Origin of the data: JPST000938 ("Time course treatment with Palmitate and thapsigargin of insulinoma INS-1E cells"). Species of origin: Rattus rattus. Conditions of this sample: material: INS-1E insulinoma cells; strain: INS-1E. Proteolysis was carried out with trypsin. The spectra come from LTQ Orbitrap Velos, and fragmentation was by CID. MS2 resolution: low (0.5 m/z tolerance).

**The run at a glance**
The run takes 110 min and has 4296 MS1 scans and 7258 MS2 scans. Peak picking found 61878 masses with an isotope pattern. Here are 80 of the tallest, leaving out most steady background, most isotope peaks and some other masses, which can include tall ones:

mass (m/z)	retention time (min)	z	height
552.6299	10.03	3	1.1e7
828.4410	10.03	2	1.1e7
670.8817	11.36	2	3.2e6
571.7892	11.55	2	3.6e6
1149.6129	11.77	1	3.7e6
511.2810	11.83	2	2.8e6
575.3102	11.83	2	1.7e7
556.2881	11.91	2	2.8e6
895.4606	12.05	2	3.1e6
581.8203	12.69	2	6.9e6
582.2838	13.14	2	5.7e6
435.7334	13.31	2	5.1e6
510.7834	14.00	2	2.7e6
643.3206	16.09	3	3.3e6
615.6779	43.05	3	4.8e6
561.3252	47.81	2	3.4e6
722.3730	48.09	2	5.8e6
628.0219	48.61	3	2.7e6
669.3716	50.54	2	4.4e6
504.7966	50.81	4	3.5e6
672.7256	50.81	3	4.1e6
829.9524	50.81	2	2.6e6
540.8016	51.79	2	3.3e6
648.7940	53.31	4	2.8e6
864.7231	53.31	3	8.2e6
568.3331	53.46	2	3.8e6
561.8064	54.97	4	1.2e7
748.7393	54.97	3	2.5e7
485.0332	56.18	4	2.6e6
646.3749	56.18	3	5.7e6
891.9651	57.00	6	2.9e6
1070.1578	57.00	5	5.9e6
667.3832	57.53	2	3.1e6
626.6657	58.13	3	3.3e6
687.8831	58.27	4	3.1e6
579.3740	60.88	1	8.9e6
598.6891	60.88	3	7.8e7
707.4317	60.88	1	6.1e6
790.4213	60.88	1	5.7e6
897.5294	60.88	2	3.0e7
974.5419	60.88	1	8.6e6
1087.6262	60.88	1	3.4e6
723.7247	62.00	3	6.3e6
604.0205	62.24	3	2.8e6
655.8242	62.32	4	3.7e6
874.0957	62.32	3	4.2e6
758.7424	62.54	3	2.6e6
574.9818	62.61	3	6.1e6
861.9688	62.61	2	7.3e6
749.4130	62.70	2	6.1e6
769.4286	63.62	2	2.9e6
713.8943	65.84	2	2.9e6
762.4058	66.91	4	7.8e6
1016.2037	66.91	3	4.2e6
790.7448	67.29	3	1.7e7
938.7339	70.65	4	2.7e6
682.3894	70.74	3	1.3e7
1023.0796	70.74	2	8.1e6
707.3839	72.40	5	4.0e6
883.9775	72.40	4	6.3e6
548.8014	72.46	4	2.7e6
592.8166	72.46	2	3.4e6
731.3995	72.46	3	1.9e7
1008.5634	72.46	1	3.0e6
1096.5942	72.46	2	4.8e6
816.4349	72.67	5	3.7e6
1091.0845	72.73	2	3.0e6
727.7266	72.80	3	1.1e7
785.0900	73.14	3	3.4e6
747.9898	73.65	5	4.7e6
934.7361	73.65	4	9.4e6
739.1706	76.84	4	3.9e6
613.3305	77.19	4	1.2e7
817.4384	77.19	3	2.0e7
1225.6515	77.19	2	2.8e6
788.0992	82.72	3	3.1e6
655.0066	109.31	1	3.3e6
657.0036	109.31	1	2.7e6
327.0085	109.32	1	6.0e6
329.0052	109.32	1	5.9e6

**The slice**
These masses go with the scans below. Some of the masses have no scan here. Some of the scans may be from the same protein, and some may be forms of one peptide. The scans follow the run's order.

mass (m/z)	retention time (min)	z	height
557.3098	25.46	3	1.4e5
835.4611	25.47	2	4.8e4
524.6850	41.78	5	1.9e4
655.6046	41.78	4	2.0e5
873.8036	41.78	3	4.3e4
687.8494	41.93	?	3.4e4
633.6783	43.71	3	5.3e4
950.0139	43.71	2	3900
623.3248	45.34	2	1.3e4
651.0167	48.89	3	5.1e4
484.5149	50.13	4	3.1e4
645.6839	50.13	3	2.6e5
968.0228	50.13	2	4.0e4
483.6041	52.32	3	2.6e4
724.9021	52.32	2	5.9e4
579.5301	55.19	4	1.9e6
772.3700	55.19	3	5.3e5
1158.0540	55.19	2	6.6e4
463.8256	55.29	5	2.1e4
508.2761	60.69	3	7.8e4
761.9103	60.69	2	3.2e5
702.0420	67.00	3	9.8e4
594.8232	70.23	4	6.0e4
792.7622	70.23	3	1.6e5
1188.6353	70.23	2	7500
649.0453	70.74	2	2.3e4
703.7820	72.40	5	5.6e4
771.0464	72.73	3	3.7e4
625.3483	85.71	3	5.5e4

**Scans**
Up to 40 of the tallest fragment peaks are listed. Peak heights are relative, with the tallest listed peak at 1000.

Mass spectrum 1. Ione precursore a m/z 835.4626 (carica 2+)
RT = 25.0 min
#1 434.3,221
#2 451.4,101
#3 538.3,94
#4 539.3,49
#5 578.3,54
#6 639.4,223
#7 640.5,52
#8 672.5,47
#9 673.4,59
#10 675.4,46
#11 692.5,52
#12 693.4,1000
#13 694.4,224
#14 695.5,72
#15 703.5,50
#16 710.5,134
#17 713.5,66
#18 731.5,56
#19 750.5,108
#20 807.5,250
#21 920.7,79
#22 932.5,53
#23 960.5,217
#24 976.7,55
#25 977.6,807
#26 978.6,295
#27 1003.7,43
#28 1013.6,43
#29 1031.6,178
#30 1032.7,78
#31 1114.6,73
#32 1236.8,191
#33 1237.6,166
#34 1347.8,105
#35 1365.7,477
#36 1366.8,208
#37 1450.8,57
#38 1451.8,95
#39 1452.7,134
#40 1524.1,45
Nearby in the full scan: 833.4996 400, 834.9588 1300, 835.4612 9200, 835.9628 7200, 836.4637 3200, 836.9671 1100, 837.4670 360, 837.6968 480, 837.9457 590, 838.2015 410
Fragment assignments: 451.4 y1 +K(itraq8), 538.3 y2 +S, 639.4 y3 +T, 710.5 y4 +A, 920.7 y6 +PL, 977.6 y7 +G, 1236.8 y10 +GSD, 434.3 b1 +(itraq8)-E, 578.3 b3 +GS, 693.4 b4 +D, 750.5 b5 +G, 960.5 b7 +PL, 1031.6 b8 +A, 692.5 y4-H2O, 675.4 b4-H2O, 1013.6 b8-H2O, 1114.6 b9-H2O, 932.5 a7, 640.5 y3 M+1, 694.4 b4 M+1, 978.6 y7 M+1, 1032.7 b8 M+1, 1237.6 y10 M+1
Rank 1: (itraq8)-EGSDGPLATSK(itraq8) [confident]

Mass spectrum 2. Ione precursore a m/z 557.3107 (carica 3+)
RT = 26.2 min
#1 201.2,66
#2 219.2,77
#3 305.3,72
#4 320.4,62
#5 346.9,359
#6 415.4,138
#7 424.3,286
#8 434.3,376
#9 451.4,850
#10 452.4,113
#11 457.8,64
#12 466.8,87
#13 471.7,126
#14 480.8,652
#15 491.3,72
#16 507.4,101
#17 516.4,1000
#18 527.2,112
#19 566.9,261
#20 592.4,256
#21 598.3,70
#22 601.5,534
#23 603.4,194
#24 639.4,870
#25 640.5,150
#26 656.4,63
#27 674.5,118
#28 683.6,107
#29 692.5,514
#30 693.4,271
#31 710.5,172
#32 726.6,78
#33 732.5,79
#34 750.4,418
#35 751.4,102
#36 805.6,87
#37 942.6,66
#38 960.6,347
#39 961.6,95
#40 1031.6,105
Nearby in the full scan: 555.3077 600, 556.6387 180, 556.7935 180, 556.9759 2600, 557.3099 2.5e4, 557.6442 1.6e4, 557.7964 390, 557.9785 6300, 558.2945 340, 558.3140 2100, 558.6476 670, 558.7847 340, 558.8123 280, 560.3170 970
The same neutral mass as scan 1, at another charge. The peaks in common include that scan's b1, b5, b7, b8, y1, y3 and y4.
Fragment assignments: 451.4 y1 +K(itraq8), 639.4 y3 +TS, 320.4 y3²⁺, 710.5 y4 +A, 434.3 b1 +(itraq8)-E, 491.3 b2 +G, 750.4 b5 +SDG, 424.3 b6²⁺ +P, 960.6 b7 +L, 480.8 b7²⁺, 1031.6 b8 +A, 516.4 b8²⁺, 566.9 b9²⁺ +T, 692.5 y4-H2O, 805.6 y5-H2O, 732.5 b5-H2O, 415.4 b6-H2O²⁺, 942.6 b7-H2O, 507.4 b8-H2O²⁺, 601.5 b10-H2O²⁺, 452.4 y1 M+1, 640.5 y3 M+1, 751.4 b5 M+1, 961.6 b7 M+1
Rank 1: (itraq8)-EGSDGPLATSK(itraq8) [confident]

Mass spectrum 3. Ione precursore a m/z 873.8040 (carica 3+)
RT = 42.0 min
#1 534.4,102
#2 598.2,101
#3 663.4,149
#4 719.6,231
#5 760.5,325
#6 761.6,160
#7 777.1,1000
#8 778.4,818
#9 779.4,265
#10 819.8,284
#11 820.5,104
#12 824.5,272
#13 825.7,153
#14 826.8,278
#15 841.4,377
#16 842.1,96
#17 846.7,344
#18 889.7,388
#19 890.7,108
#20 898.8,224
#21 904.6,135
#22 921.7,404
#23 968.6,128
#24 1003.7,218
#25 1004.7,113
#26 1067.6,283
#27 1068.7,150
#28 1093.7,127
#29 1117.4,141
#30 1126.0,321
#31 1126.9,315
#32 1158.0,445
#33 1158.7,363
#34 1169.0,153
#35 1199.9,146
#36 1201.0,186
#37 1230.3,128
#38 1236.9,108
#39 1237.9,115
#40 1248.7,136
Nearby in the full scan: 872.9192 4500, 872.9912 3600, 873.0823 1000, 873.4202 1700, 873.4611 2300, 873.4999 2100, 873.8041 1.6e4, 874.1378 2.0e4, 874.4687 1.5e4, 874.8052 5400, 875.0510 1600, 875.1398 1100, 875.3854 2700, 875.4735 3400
Fragment assignments: 598.2 y2 +M(ox)K(itraq8), 824.5 y4 +PE, 968.6 y6 +GS, 1067.6 y7 +V, 921.7 y12²⁺, 534.4 b3 +(itraq8)-GTA, 663.4 b4 +E, 719.6 b9²⁺, 777.1 b10²⁺ +D, 826.8 b11²⁺ +V, 898.8 b13²⁺ +GS, 889.7 b13-H2O²⁺, 1068.7 y7 M+1
Rank 1: (itraq8)-GTAEDGGK(itraq8)LDVGSPEM(ox)K(itraq8) [confident]

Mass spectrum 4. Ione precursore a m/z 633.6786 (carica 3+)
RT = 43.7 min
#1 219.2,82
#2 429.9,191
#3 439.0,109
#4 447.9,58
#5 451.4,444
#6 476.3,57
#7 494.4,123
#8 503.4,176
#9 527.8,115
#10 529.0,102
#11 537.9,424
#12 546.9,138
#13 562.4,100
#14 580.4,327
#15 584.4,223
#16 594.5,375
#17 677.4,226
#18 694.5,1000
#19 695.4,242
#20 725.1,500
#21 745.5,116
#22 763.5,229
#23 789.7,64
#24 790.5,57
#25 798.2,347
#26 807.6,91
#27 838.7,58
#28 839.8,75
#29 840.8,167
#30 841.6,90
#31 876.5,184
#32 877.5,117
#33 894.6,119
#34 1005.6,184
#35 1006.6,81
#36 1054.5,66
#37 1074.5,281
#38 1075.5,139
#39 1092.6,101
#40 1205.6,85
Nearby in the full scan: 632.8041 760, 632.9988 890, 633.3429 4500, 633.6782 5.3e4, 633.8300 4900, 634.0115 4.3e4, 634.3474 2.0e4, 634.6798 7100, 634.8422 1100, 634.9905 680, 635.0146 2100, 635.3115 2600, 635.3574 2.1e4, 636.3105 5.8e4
Fragment assignments: 451.4 y1 +K(itraq8), 580.4 y2 +E, 694.5 y3 +N, 807.6 y4 +I, 894.6 y5 +S, 447.9 y5²⁺, 476.3 b2 +(itraq8)-GN, 763.5 b5 +EGT, 876.5 b6 +L, 439.0 b6²⁺, 1005.6 b7 +E, 1092.6 b8 +S, 546.9 b8²⁺, 1205.6 b9 +I, 725.1 b11²⁺ +NE, 562.4 y2-H2O, 677.4 y3-NH3, 789.7 y4-H2O, 745.5 b5-H2O, 429.9 b6-H2O²⁺, 494.4 b7-H2O²⁺, 1074.5 b8-H2O, 537.9 b8-H2O²⁺, 594.5 b9-H2O²⁺, 503.4 b7²⁺ or y6-H2O²⁺, 695.4 y3 M+1, 1006.6 b7 M+1, 1075.5 b8-H2O M+1
Rank 1: (itraq8)-GNEGTLESINEK(itraq8) [confident]

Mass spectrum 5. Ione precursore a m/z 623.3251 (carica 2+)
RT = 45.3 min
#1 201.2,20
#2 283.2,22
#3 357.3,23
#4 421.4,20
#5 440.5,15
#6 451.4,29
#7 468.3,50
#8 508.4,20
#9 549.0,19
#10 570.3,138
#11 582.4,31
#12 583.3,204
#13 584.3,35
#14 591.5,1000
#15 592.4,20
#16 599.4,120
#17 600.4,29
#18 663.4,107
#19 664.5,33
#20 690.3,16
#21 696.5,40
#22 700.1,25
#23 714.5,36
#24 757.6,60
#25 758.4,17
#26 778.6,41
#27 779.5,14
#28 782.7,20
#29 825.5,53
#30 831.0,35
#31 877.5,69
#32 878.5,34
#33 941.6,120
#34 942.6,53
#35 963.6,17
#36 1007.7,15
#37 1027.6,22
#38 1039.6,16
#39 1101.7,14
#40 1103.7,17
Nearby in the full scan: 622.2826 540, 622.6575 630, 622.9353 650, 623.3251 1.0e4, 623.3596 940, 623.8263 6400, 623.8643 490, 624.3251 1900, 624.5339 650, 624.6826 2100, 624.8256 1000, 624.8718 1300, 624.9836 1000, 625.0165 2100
Fragment assignments: 421.4 y3 +M(ox)VR, 663.4 y5 +LE, 468.3 b1 +(itraq8)-Y, 583.3 b2 +D, 696.5 b3 +L, 825.5 b4 +E, 584.3 b2 M+1, 664.5 y5 M+1
Rank 1: (itraq8)-YDLEM(ox)VR [possible]

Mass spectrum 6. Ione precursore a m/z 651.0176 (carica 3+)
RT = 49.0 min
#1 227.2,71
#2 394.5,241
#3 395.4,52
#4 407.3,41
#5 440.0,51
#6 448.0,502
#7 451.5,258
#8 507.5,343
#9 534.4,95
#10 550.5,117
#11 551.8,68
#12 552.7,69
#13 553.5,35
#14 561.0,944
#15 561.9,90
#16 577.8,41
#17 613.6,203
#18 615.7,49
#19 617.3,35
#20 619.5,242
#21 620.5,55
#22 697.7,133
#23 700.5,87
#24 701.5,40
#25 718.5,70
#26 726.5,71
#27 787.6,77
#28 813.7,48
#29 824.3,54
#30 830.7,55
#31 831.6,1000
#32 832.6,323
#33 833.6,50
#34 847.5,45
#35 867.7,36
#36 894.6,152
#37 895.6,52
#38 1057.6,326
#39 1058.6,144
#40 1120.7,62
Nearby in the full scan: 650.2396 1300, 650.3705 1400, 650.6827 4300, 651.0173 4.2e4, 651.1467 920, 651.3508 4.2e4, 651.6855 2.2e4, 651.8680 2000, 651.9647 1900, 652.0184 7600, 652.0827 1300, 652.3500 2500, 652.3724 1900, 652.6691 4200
Fragment assignments: 451.5 y1 +K(itraq8), 550.5 y2 +V, 894.6 y5 +P(ox)AC(cam), 448.0 y5²⁺, 1120.7 y7 +PE, 561.0 y7²⁺, 617.3 y8²⁺ +L, 534.4 b2 +(itraq8)-ND, 718.5 b4 +PS, 831.6 b5 +L, 1057.6 b7 +PE, 700.5 b4-H2O or y10-H2O²⁺, 832.6 b5 M+1, 895.6 y5 M+1, 1058.6 b7 M+1
Rank 1: (itraq8)-NDPSLPEP(ox)AC(cam)VK(itraq8) [possible]

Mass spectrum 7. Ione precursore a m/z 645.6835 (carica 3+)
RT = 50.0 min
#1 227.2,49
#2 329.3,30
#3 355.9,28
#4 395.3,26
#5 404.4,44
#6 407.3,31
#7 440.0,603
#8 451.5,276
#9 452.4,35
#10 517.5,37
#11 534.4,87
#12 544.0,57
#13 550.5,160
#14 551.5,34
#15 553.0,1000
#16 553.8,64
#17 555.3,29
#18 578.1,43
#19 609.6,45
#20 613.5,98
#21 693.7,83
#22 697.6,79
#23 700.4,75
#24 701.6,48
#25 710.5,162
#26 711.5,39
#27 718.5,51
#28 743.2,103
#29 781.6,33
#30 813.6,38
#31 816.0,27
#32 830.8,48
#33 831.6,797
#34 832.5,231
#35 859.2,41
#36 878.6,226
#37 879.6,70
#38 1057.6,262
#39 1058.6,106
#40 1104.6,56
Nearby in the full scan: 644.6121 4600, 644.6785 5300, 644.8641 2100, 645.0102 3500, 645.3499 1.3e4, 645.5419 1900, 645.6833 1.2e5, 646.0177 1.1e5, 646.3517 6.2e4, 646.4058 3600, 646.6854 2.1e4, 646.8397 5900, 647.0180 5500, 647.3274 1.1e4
Fragment assignments: 451.5 y1 +K(itraq8), 550.5 y2 +V, 710.5 y3 +C(cam), 355.9 y3²⁺, 781.6 y4 +A, 878.6 y5 +P, 440.0 y5²⁺, 1104.6 y7 +PE, 553.0 y7²⁺, 609.6 y8²⁺ +L, 534.4 b2 +(itraq8)-ND, 718.5 b4 +PS, 831.6 b5 +L, 1057.6 b7 +PE, 578.1 b8²⁺ +P, 693.7 b10²⁺ +AC(cam), 743.2 b11²⁺ +V, 544.0 y7-H2O²⁺, 700.4 b4-H2O, 813.6 b5-H2O, 613.5 b9²⁺ or b3-H2O, 452.4 y1 M+1, 551.5 y2 M+1, 711.5 y3 M+1, 832.5 b5 M+1, 879.6 y5 M+1, 1058.6 b7 M+1
Rank 1: (itraq8)-NDPSLPEPAC(cam)VK(itraq8) [confident]

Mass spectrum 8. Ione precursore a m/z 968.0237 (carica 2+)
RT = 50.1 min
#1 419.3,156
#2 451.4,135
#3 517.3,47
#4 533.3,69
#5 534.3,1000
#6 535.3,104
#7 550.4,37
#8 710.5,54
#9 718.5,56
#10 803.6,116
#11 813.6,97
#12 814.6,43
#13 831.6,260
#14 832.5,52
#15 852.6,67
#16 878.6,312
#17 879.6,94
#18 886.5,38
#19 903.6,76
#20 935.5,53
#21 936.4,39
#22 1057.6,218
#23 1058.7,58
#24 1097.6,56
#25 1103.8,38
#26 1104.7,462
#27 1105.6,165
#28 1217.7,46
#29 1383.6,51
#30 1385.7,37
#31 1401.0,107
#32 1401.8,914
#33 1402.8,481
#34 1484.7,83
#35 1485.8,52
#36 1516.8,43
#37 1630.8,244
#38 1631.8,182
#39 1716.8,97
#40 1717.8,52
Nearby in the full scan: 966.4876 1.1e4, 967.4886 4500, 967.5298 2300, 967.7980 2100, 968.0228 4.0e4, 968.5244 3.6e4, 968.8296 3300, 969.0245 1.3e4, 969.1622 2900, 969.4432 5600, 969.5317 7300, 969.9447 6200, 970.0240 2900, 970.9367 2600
Same neutral mass as scan 7, at another charge and at about the same time. Recurring here: scan 7's b4, b5, b7, y1, y2, y3, y5 and y7.
Fragment assignments: 451.4 y1 +K(itraq8), 550.4 y2 +V, 710.5 y3 +C(cam), 878.6 y5 +PA, 1104.7 y7 +PE, 1217.7 y8 +L, 1401.8 y10 +PS, 1516.8 y11 +D, 419.3 b1 +(itraq8)-N, 534.3 b2 +D, 718.5 b4 +PS, 831.6 b5 +L, 1057.6 b7 +PE, 1385.7 b10 +PAC(cam), 1484.7 b11 +V, 533.3 y2-NH3, 517.3 b2-NH3, 813.6 b5-H2O, 803.6 a5, 535.3 b2 M+1, 832.5 b5 M+1, 879.6 y5 M+1, 1058.7 b7 M+1, 1105.6 y7 M+1, 1402.8 y10 M+1, 1485.8 b11 M+1
Rank 1: (itraq8)-NDPSLPEPAC(cam)VK(itraq8) [confident]

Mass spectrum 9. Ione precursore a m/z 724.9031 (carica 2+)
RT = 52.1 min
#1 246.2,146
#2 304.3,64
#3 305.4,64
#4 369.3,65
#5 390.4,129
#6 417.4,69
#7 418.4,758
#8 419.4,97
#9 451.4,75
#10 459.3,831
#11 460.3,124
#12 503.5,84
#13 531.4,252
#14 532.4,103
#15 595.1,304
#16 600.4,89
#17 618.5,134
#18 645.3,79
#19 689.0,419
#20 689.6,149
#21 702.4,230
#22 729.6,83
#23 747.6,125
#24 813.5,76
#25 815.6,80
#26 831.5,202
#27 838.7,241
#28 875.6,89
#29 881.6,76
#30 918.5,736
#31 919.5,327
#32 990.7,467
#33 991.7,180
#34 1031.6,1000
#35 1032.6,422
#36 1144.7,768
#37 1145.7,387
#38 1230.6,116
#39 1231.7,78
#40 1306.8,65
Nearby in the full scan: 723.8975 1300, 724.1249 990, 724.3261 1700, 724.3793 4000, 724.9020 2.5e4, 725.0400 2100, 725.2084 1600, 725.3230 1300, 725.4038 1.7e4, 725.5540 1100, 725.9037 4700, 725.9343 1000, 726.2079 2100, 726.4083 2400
Fragment assignments: 246.2 y2 +AR, 459.3 y4 +VN, 645.3 y6 +AD, 702.4 y7 +G, 831.5 y8 +E, 918.5 y9 +S, 1031.6 y10 +L, 418.4 b1 +(itraq8)-L, 531.4 b2 +L, 618.5 b3 +S, 747.6 b4 +E, 875.6 b6 +GA, 990.7 b7 +D, 813.5 y8-H2O, 600.4 b3-H2O, 729.6 b4-H2O, 390.4 a1, 503.5 a2, 419.4 b1 M+1, 460.3 y4 M+1, 532.4 b2 M+1, 919.5 y9 M+1, 991.7 b7 M+1, 1032.6 y10 M+1
Rank 1: (itraq8)-LLSEGADVNAR [confident]

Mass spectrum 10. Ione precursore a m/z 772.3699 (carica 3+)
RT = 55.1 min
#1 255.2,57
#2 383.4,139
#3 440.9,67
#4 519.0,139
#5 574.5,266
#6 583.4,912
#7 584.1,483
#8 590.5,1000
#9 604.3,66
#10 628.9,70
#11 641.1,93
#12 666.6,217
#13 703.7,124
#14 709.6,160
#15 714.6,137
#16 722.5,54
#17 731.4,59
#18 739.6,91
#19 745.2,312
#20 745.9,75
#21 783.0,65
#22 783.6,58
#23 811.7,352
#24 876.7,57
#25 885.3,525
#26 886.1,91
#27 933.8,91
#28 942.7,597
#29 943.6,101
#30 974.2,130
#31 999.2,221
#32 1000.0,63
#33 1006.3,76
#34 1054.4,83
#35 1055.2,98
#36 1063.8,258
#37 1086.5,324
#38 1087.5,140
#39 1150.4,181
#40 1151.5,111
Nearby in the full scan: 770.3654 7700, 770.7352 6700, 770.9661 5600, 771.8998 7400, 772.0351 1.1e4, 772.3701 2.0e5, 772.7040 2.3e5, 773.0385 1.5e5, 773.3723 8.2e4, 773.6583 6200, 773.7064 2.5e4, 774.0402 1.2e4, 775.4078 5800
Fragment assignments: 383.4 y4²⁺, 440.9 y5²⁺ +D, 583.4 y7²⁺ +ER, 641.1 y8²⁺ +D, 783.0 y10²⁺ +HF, 811.7 y11²⁺ +G, 885.3 y12²⁺ +F, 590.5 y12³⁺, 942.7 y13²⁺ +D, 628.9 y13³⁺, 999.2 y14²⁺ +L, 666.6 y14³⁺, 1063.8 y15²⁺ +E, 1150.4 b9, 709.6 y15³⁺ or b11-H2O²⁺, 714.6 y9²⁺ or b15³⁺, 1151.5 b9 M+1
Rank 1: (ac)-M(ox)ELDFGHFDERDK(itraq8)ASR [confident]

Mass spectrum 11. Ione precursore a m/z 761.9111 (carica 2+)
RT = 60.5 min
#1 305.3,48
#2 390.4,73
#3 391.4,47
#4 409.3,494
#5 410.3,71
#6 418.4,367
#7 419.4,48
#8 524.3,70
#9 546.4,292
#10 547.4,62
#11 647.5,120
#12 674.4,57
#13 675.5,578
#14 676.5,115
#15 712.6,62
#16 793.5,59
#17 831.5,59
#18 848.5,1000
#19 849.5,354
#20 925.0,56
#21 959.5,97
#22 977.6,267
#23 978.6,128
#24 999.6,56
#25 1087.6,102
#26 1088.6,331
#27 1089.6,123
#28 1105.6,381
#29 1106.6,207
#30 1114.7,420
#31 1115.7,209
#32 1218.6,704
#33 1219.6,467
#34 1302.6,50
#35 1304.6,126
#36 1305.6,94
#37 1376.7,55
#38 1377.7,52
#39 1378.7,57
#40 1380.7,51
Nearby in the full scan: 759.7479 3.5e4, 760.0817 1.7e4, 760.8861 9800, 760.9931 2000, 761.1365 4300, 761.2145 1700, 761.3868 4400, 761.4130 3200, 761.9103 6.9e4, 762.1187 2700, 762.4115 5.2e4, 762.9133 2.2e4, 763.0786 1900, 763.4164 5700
Fragment assignments: 409.3 y3 +FSR, 524.3 y4 +D, 848.5 y7 +PNL, 977.6 y8 +E, 1105.6 y9 +Q, 418.4 b1 +(itraq8)-L, 546.4 b2 +Q, 675.5 b3 +E, 999.6 b6 +PNL, 1114.7 b7 +D, 831.5 y7-NH3, 959.5 y8-H2O, 1087.6 y9-H2O, 1088.6 y9-NH3, 390.4 a1, 647.5 a3, 410.3 y3 M+1, 419.4 b1 M+1, 547.4 b2 M+1, 676.5 b3 M+1, 849.5 y7 M+1, 978.6 y8 M+1, 1089.6 y9-NH3 M+1, 1106.6 y9 M+1, 1115.7 b7 M+1
Rank 1: (itraq8)-LQEPNLDFSR [confident]

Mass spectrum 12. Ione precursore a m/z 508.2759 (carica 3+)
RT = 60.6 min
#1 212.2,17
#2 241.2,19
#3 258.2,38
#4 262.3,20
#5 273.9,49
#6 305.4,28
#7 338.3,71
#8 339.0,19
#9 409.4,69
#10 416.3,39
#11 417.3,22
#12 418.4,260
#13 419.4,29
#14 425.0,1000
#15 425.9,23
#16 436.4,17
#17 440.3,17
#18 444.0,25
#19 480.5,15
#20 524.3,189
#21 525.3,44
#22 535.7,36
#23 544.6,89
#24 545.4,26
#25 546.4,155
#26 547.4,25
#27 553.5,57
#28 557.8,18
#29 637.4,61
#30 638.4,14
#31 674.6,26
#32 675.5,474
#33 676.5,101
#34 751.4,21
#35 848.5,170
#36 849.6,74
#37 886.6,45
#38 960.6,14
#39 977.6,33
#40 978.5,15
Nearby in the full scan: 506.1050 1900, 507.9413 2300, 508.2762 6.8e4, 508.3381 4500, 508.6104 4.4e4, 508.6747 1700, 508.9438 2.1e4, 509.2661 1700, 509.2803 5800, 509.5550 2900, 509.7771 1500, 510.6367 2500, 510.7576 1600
Same neutral mass as scan 11, in a different charge state and at about the same time. Recurring here: that scan's b1, b2, b3, y3, y4, y7 and y8.
Fragment assignments: 262.3 y2 +SR, 409.4 y3 +F, 524.3 y4 +D, 637.4 y5 +L, 751.4 y6 +N, 848.5 y7 +P, 425.0 y7²⁺, 977.6 y8 +E, 553.5 y9²⁺ +Q, 418.4 b1 +(itraq8)-L, 546.4 b2 +Q, 675.5 b3 +E, 886.6 b5 +PN, 444.0 b5²⁺, 544.6 y9-H2O²⁺, 419.4 b1 M+1, 525.3 y4 M+1, 547.4 b2 M+1, 638.4 y5 M+1, 676.5 b3 M+1, 849.6 y7 M+1, 978.5 y8 M+1
Rank 1: (itraq8)-LQEPNLDFSR [confident]

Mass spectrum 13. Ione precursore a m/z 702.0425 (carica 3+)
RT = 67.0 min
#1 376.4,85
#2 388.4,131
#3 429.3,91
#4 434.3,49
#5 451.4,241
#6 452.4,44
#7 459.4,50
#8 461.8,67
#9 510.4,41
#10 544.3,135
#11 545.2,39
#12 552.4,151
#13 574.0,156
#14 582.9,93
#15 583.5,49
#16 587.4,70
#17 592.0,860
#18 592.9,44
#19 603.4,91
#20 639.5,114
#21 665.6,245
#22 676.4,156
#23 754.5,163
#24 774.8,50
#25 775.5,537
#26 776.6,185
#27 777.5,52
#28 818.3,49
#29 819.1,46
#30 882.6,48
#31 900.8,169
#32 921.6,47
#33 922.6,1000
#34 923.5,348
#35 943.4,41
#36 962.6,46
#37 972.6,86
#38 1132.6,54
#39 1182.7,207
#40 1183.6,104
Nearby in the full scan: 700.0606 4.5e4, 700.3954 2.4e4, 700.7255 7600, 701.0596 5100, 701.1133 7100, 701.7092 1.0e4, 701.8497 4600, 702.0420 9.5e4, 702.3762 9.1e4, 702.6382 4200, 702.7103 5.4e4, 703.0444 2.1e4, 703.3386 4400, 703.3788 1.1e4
Fragment assignments: 451.4 y1 +K(itraq8), 552.4 y2 +T, 639.5 y3 +S, 754.5 y4 +D, 972.6 y5 +W(diox), 1182.7 y7 +PL, 592.0 y7²⁺, 665.6 y8²⁺ +F, 434.3 b1 +(itraq8)-E, 676.4 b3 +NQ, 775.5 b4 +V, 388.4 b4²⁺, 922.6 b5 +F, 510.4 b6²⁺ +P, 1132.6 b7 +L, 582.9 y7-H2O²⁺, 452.4 y1 M+1, 776.6 b4 M+1, 923.5 b5 M+1, 1183.6 y7 M+1
Rank 1: (itraq8)-ENQVFPLW(diox)DSTK(itraq8) [probable]

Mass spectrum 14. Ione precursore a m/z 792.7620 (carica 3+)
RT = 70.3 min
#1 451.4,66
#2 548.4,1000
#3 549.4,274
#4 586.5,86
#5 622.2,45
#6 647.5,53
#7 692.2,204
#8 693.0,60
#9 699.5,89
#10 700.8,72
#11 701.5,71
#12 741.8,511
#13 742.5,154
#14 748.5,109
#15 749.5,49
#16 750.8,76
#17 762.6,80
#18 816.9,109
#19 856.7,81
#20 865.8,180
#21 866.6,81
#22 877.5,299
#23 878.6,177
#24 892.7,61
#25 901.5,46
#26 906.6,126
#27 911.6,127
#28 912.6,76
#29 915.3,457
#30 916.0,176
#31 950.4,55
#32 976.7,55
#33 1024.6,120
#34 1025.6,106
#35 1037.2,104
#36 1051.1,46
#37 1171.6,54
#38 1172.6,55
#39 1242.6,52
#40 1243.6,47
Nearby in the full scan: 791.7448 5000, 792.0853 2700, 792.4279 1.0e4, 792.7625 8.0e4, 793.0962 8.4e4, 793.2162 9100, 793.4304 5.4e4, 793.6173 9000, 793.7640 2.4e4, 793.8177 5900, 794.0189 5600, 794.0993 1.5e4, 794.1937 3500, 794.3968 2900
Fragment assignments: 451.4 y1 +K(itraq8), 548.4 y2 +P, 647.5 y3 +V, 762.6 y4 +D, 877.5 y5 +D, 976.7 y6 +V, 748.5 b4, 911.6 b5 +Y, 1024.6 b6 +I, 1171.6 b7 +M(ox), 586.5 b7²⁺, 1242.6 b8 +A, 622.2 b8²⁺, 865.8 b13²⁺, 915.3 b14²⁺ +V, 692.2 b10-H2O²⁺, 741.8 b11-H2O²⁺, 856.7 b13-H2O²⁺, 549.4 y2 M+1, 749.5 b4 M+1, 878.6 y5 M+1, 912.6 b5 M+1, 1243.6 b8 M+1
Rank 1: (itraq8)-VC(cam)ALYIM(ox)AGTVDDVPK(itraq8) [confident]

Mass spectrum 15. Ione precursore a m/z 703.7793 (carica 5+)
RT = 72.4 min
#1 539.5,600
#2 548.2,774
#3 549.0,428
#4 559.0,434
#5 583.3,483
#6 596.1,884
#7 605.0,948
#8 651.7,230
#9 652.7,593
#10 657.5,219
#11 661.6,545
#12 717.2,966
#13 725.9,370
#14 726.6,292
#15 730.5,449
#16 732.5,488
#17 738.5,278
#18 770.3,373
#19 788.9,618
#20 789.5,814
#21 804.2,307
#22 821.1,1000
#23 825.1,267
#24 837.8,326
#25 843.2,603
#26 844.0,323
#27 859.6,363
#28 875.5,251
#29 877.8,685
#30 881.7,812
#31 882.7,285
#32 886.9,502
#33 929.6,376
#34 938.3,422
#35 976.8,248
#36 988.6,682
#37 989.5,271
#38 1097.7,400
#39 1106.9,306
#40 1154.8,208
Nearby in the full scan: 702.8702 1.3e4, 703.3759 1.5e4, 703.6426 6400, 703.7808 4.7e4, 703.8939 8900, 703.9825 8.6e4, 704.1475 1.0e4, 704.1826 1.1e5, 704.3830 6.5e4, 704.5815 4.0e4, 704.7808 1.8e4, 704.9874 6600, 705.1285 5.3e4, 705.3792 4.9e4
Fragment assignments: 881.7 y13²⁺, 938.3 y14²⁺ +I, 583.3 b2 +(itraq8)-DY, 730.5 b3 +F, 859.6 b4 +E, 988.6 b5 +E, 821.1 b8²⁺ +YGK(itraq8), 877.8 b9²⁺ +I, 976.8 b11²⁺ +DT(-h2o), 1097.7 b13²⁺ +IE, 989.5 b5 M+1
Rank 1: (itraq8)-DYFEEYGK(itraq8)IDT(-h2o)IEIITDRQSGK(itraq8) [possible]; alternatively (itraq8)-DYFEEYGK(itraq8)ID(-h2o)TIEIITDRQSGK(itraq8) [unlikely]
These differ only in where the modification sits.

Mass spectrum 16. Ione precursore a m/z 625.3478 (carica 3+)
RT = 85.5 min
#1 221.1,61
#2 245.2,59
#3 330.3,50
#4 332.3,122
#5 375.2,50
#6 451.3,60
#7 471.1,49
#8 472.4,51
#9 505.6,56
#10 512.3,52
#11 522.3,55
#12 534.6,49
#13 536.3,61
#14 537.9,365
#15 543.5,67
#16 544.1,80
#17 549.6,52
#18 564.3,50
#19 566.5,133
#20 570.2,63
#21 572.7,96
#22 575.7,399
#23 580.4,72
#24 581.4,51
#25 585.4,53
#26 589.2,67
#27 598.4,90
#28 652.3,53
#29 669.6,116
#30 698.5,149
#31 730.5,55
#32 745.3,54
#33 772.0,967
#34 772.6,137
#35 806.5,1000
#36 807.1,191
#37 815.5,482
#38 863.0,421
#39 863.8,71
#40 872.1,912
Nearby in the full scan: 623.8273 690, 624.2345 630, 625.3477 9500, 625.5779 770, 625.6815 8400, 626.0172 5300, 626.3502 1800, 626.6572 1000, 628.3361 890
Fragment assignments: 245.2 y2 +LI, 332.3 y3 +S, 536.3 y5 +GF, 572.7 y10²⁺, 730.5 b4, 669.6 b9²⁺, 698.5 b10²⁺ +G, 772.0 b11²⁺ +F, 815.5 b12²⁺ +S, 872.1 b13²⁺ +L, 806.5 b12-H2O²⁺, 863.0 b13-H2O²⁺
Rank 1: (itraq8)-LIQAIDHNEGFSLI [probable]

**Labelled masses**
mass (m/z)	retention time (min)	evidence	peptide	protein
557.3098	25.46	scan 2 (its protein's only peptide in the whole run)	(itraq8)-EGSDGPLATSK(itraq8)	Srpra (rests on one peptide)
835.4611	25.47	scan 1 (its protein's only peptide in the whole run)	(itraq8)-EGSDGPLATSK(itraq8)	Srpra (rests on one peptide)
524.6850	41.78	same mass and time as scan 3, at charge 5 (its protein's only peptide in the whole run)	(itraq8)-GTAEDGGK(itraq8)LDVGSPEM(ox)K(itraq8)	Bcap31 (rests on one peptide)
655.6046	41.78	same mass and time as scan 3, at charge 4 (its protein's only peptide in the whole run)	(itraq8)-GTAEDGGK(itraq8)LDVGSPEM(ox)K(itraq8)	Bcap31 (rests on one peptide)
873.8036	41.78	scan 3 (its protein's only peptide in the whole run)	(itraq8)-GTAEDGGK(itraq8)LDVGSPEM(ox)K(itraq8)	Bcap31 (rests on one peptide)
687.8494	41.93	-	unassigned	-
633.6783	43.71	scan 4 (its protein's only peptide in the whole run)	(itraq8)-GNEGTLESINEK(itraq8)	Kin (rests on one peptide)
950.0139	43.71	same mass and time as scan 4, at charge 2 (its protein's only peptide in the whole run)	(itraq8)-GNEGTLESINEK(itraq8)	Kin (rests on one peptide)
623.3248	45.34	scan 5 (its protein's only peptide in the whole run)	(itraq8)-YDLEM(ox)VR (uncertain)	Cenpk, if the peptide is right (rests on one peptide)
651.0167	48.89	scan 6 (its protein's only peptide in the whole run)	(itraq8)-NDPSLPEP(ox)AC(cam)VK(itraq8) (uncertain)	Nars1, if the peptide is right (rests on one peptide)
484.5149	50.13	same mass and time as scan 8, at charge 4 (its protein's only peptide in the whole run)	(itraq8)-NDPSLPEPAC(cam)VK(itraq8)	Nars1 (rests on one peptide)
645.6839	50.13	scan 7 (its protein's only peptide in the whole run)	(itraq8)-NDPSLPEPAC(cam)VK(itraq8)	Nars1 (rests on one peptide)
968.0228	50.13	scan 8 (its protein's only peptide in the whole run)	(itraq8)-NDPSLPEPAC(cam)VK(itraq8)	Nars1 (rests on one peptide)
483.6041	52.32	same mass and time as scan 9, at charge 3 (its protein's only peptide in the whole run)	(itraq8)-LLSEGADVNAR	Clpb (rests on one peptide)
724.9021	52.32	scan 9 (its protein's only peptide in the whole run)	(itraq8)-LLSEGADVNAR	Clpb (rests on one peptide)
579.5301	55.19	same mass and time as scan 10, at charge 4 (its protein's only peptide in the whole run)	(ac)-M(ox)ELDFGHFDERDK(itraq8)ASR	Dcx (rests on one peptide)
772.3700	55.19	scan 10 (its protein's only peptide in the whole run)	(ac)-M(ox)ELDFGHFDERDK(itraq8)ASR	Dcx (rests on one peptide)
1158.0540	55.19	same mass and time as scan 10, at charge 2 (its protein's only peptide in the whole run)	(ac)-M(ox)ELDFGHFDERDK(itraq8)ASR	Dcx (rests on one peptide)
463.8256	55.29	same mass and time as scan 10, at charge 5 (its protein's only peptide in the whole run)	(ac)-M(ox)ELDFGHFDERDK(itraq8)ASR	Dcx (rests on one peptide)
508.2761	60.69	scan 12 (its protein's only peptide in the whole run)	(itraq8)-LQEPNLDFSR	Nup205 (rests on one peptide)
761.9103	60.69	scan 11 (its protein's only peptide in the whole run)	(itraq8)-LQEPNLDFSR	Nup205 (rests on one peptide)
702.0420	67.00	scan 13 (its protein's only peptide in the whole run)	(itraq8)-ENQVFPLW(diox)DSTK(itraq8)	Dmxl1 (rests on one peptide)
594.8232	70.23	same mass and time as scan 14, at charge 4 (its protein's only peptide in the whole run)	(itraq8)-VC(cam)ALYIM(ox)AGTVDDVPK(itraq8)	Mlec (rests on one peptide)
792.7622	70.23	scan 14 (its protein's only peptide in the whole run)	(itraq8)-VC(cam)ALYIM(ox)AGTVDDVPK(itraq8)	Mlec (rests on one peptide)
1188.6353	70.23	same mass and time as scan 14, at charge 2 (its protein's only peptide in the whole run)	(itraq8)-VC(cam)ALYIM(ox)AGTVDDVPK(itraq8)	Mlec (rests on one peptide)
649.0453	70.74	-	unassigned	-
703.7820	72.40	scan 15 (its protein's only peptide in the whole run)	(itraq8)-DYFEEYGK(itraq8)IDT(-h2o)IEIITDRQSGK(itraq8) (only a guess)	Hnrnpa2b1, if the peptide is right (rests on one peptide)
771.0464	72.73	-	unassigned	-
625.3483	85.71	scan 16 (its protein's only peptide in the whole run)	(itraq8)-LIQAIDHNEGFSLI	Herc4 (rests on one peptide)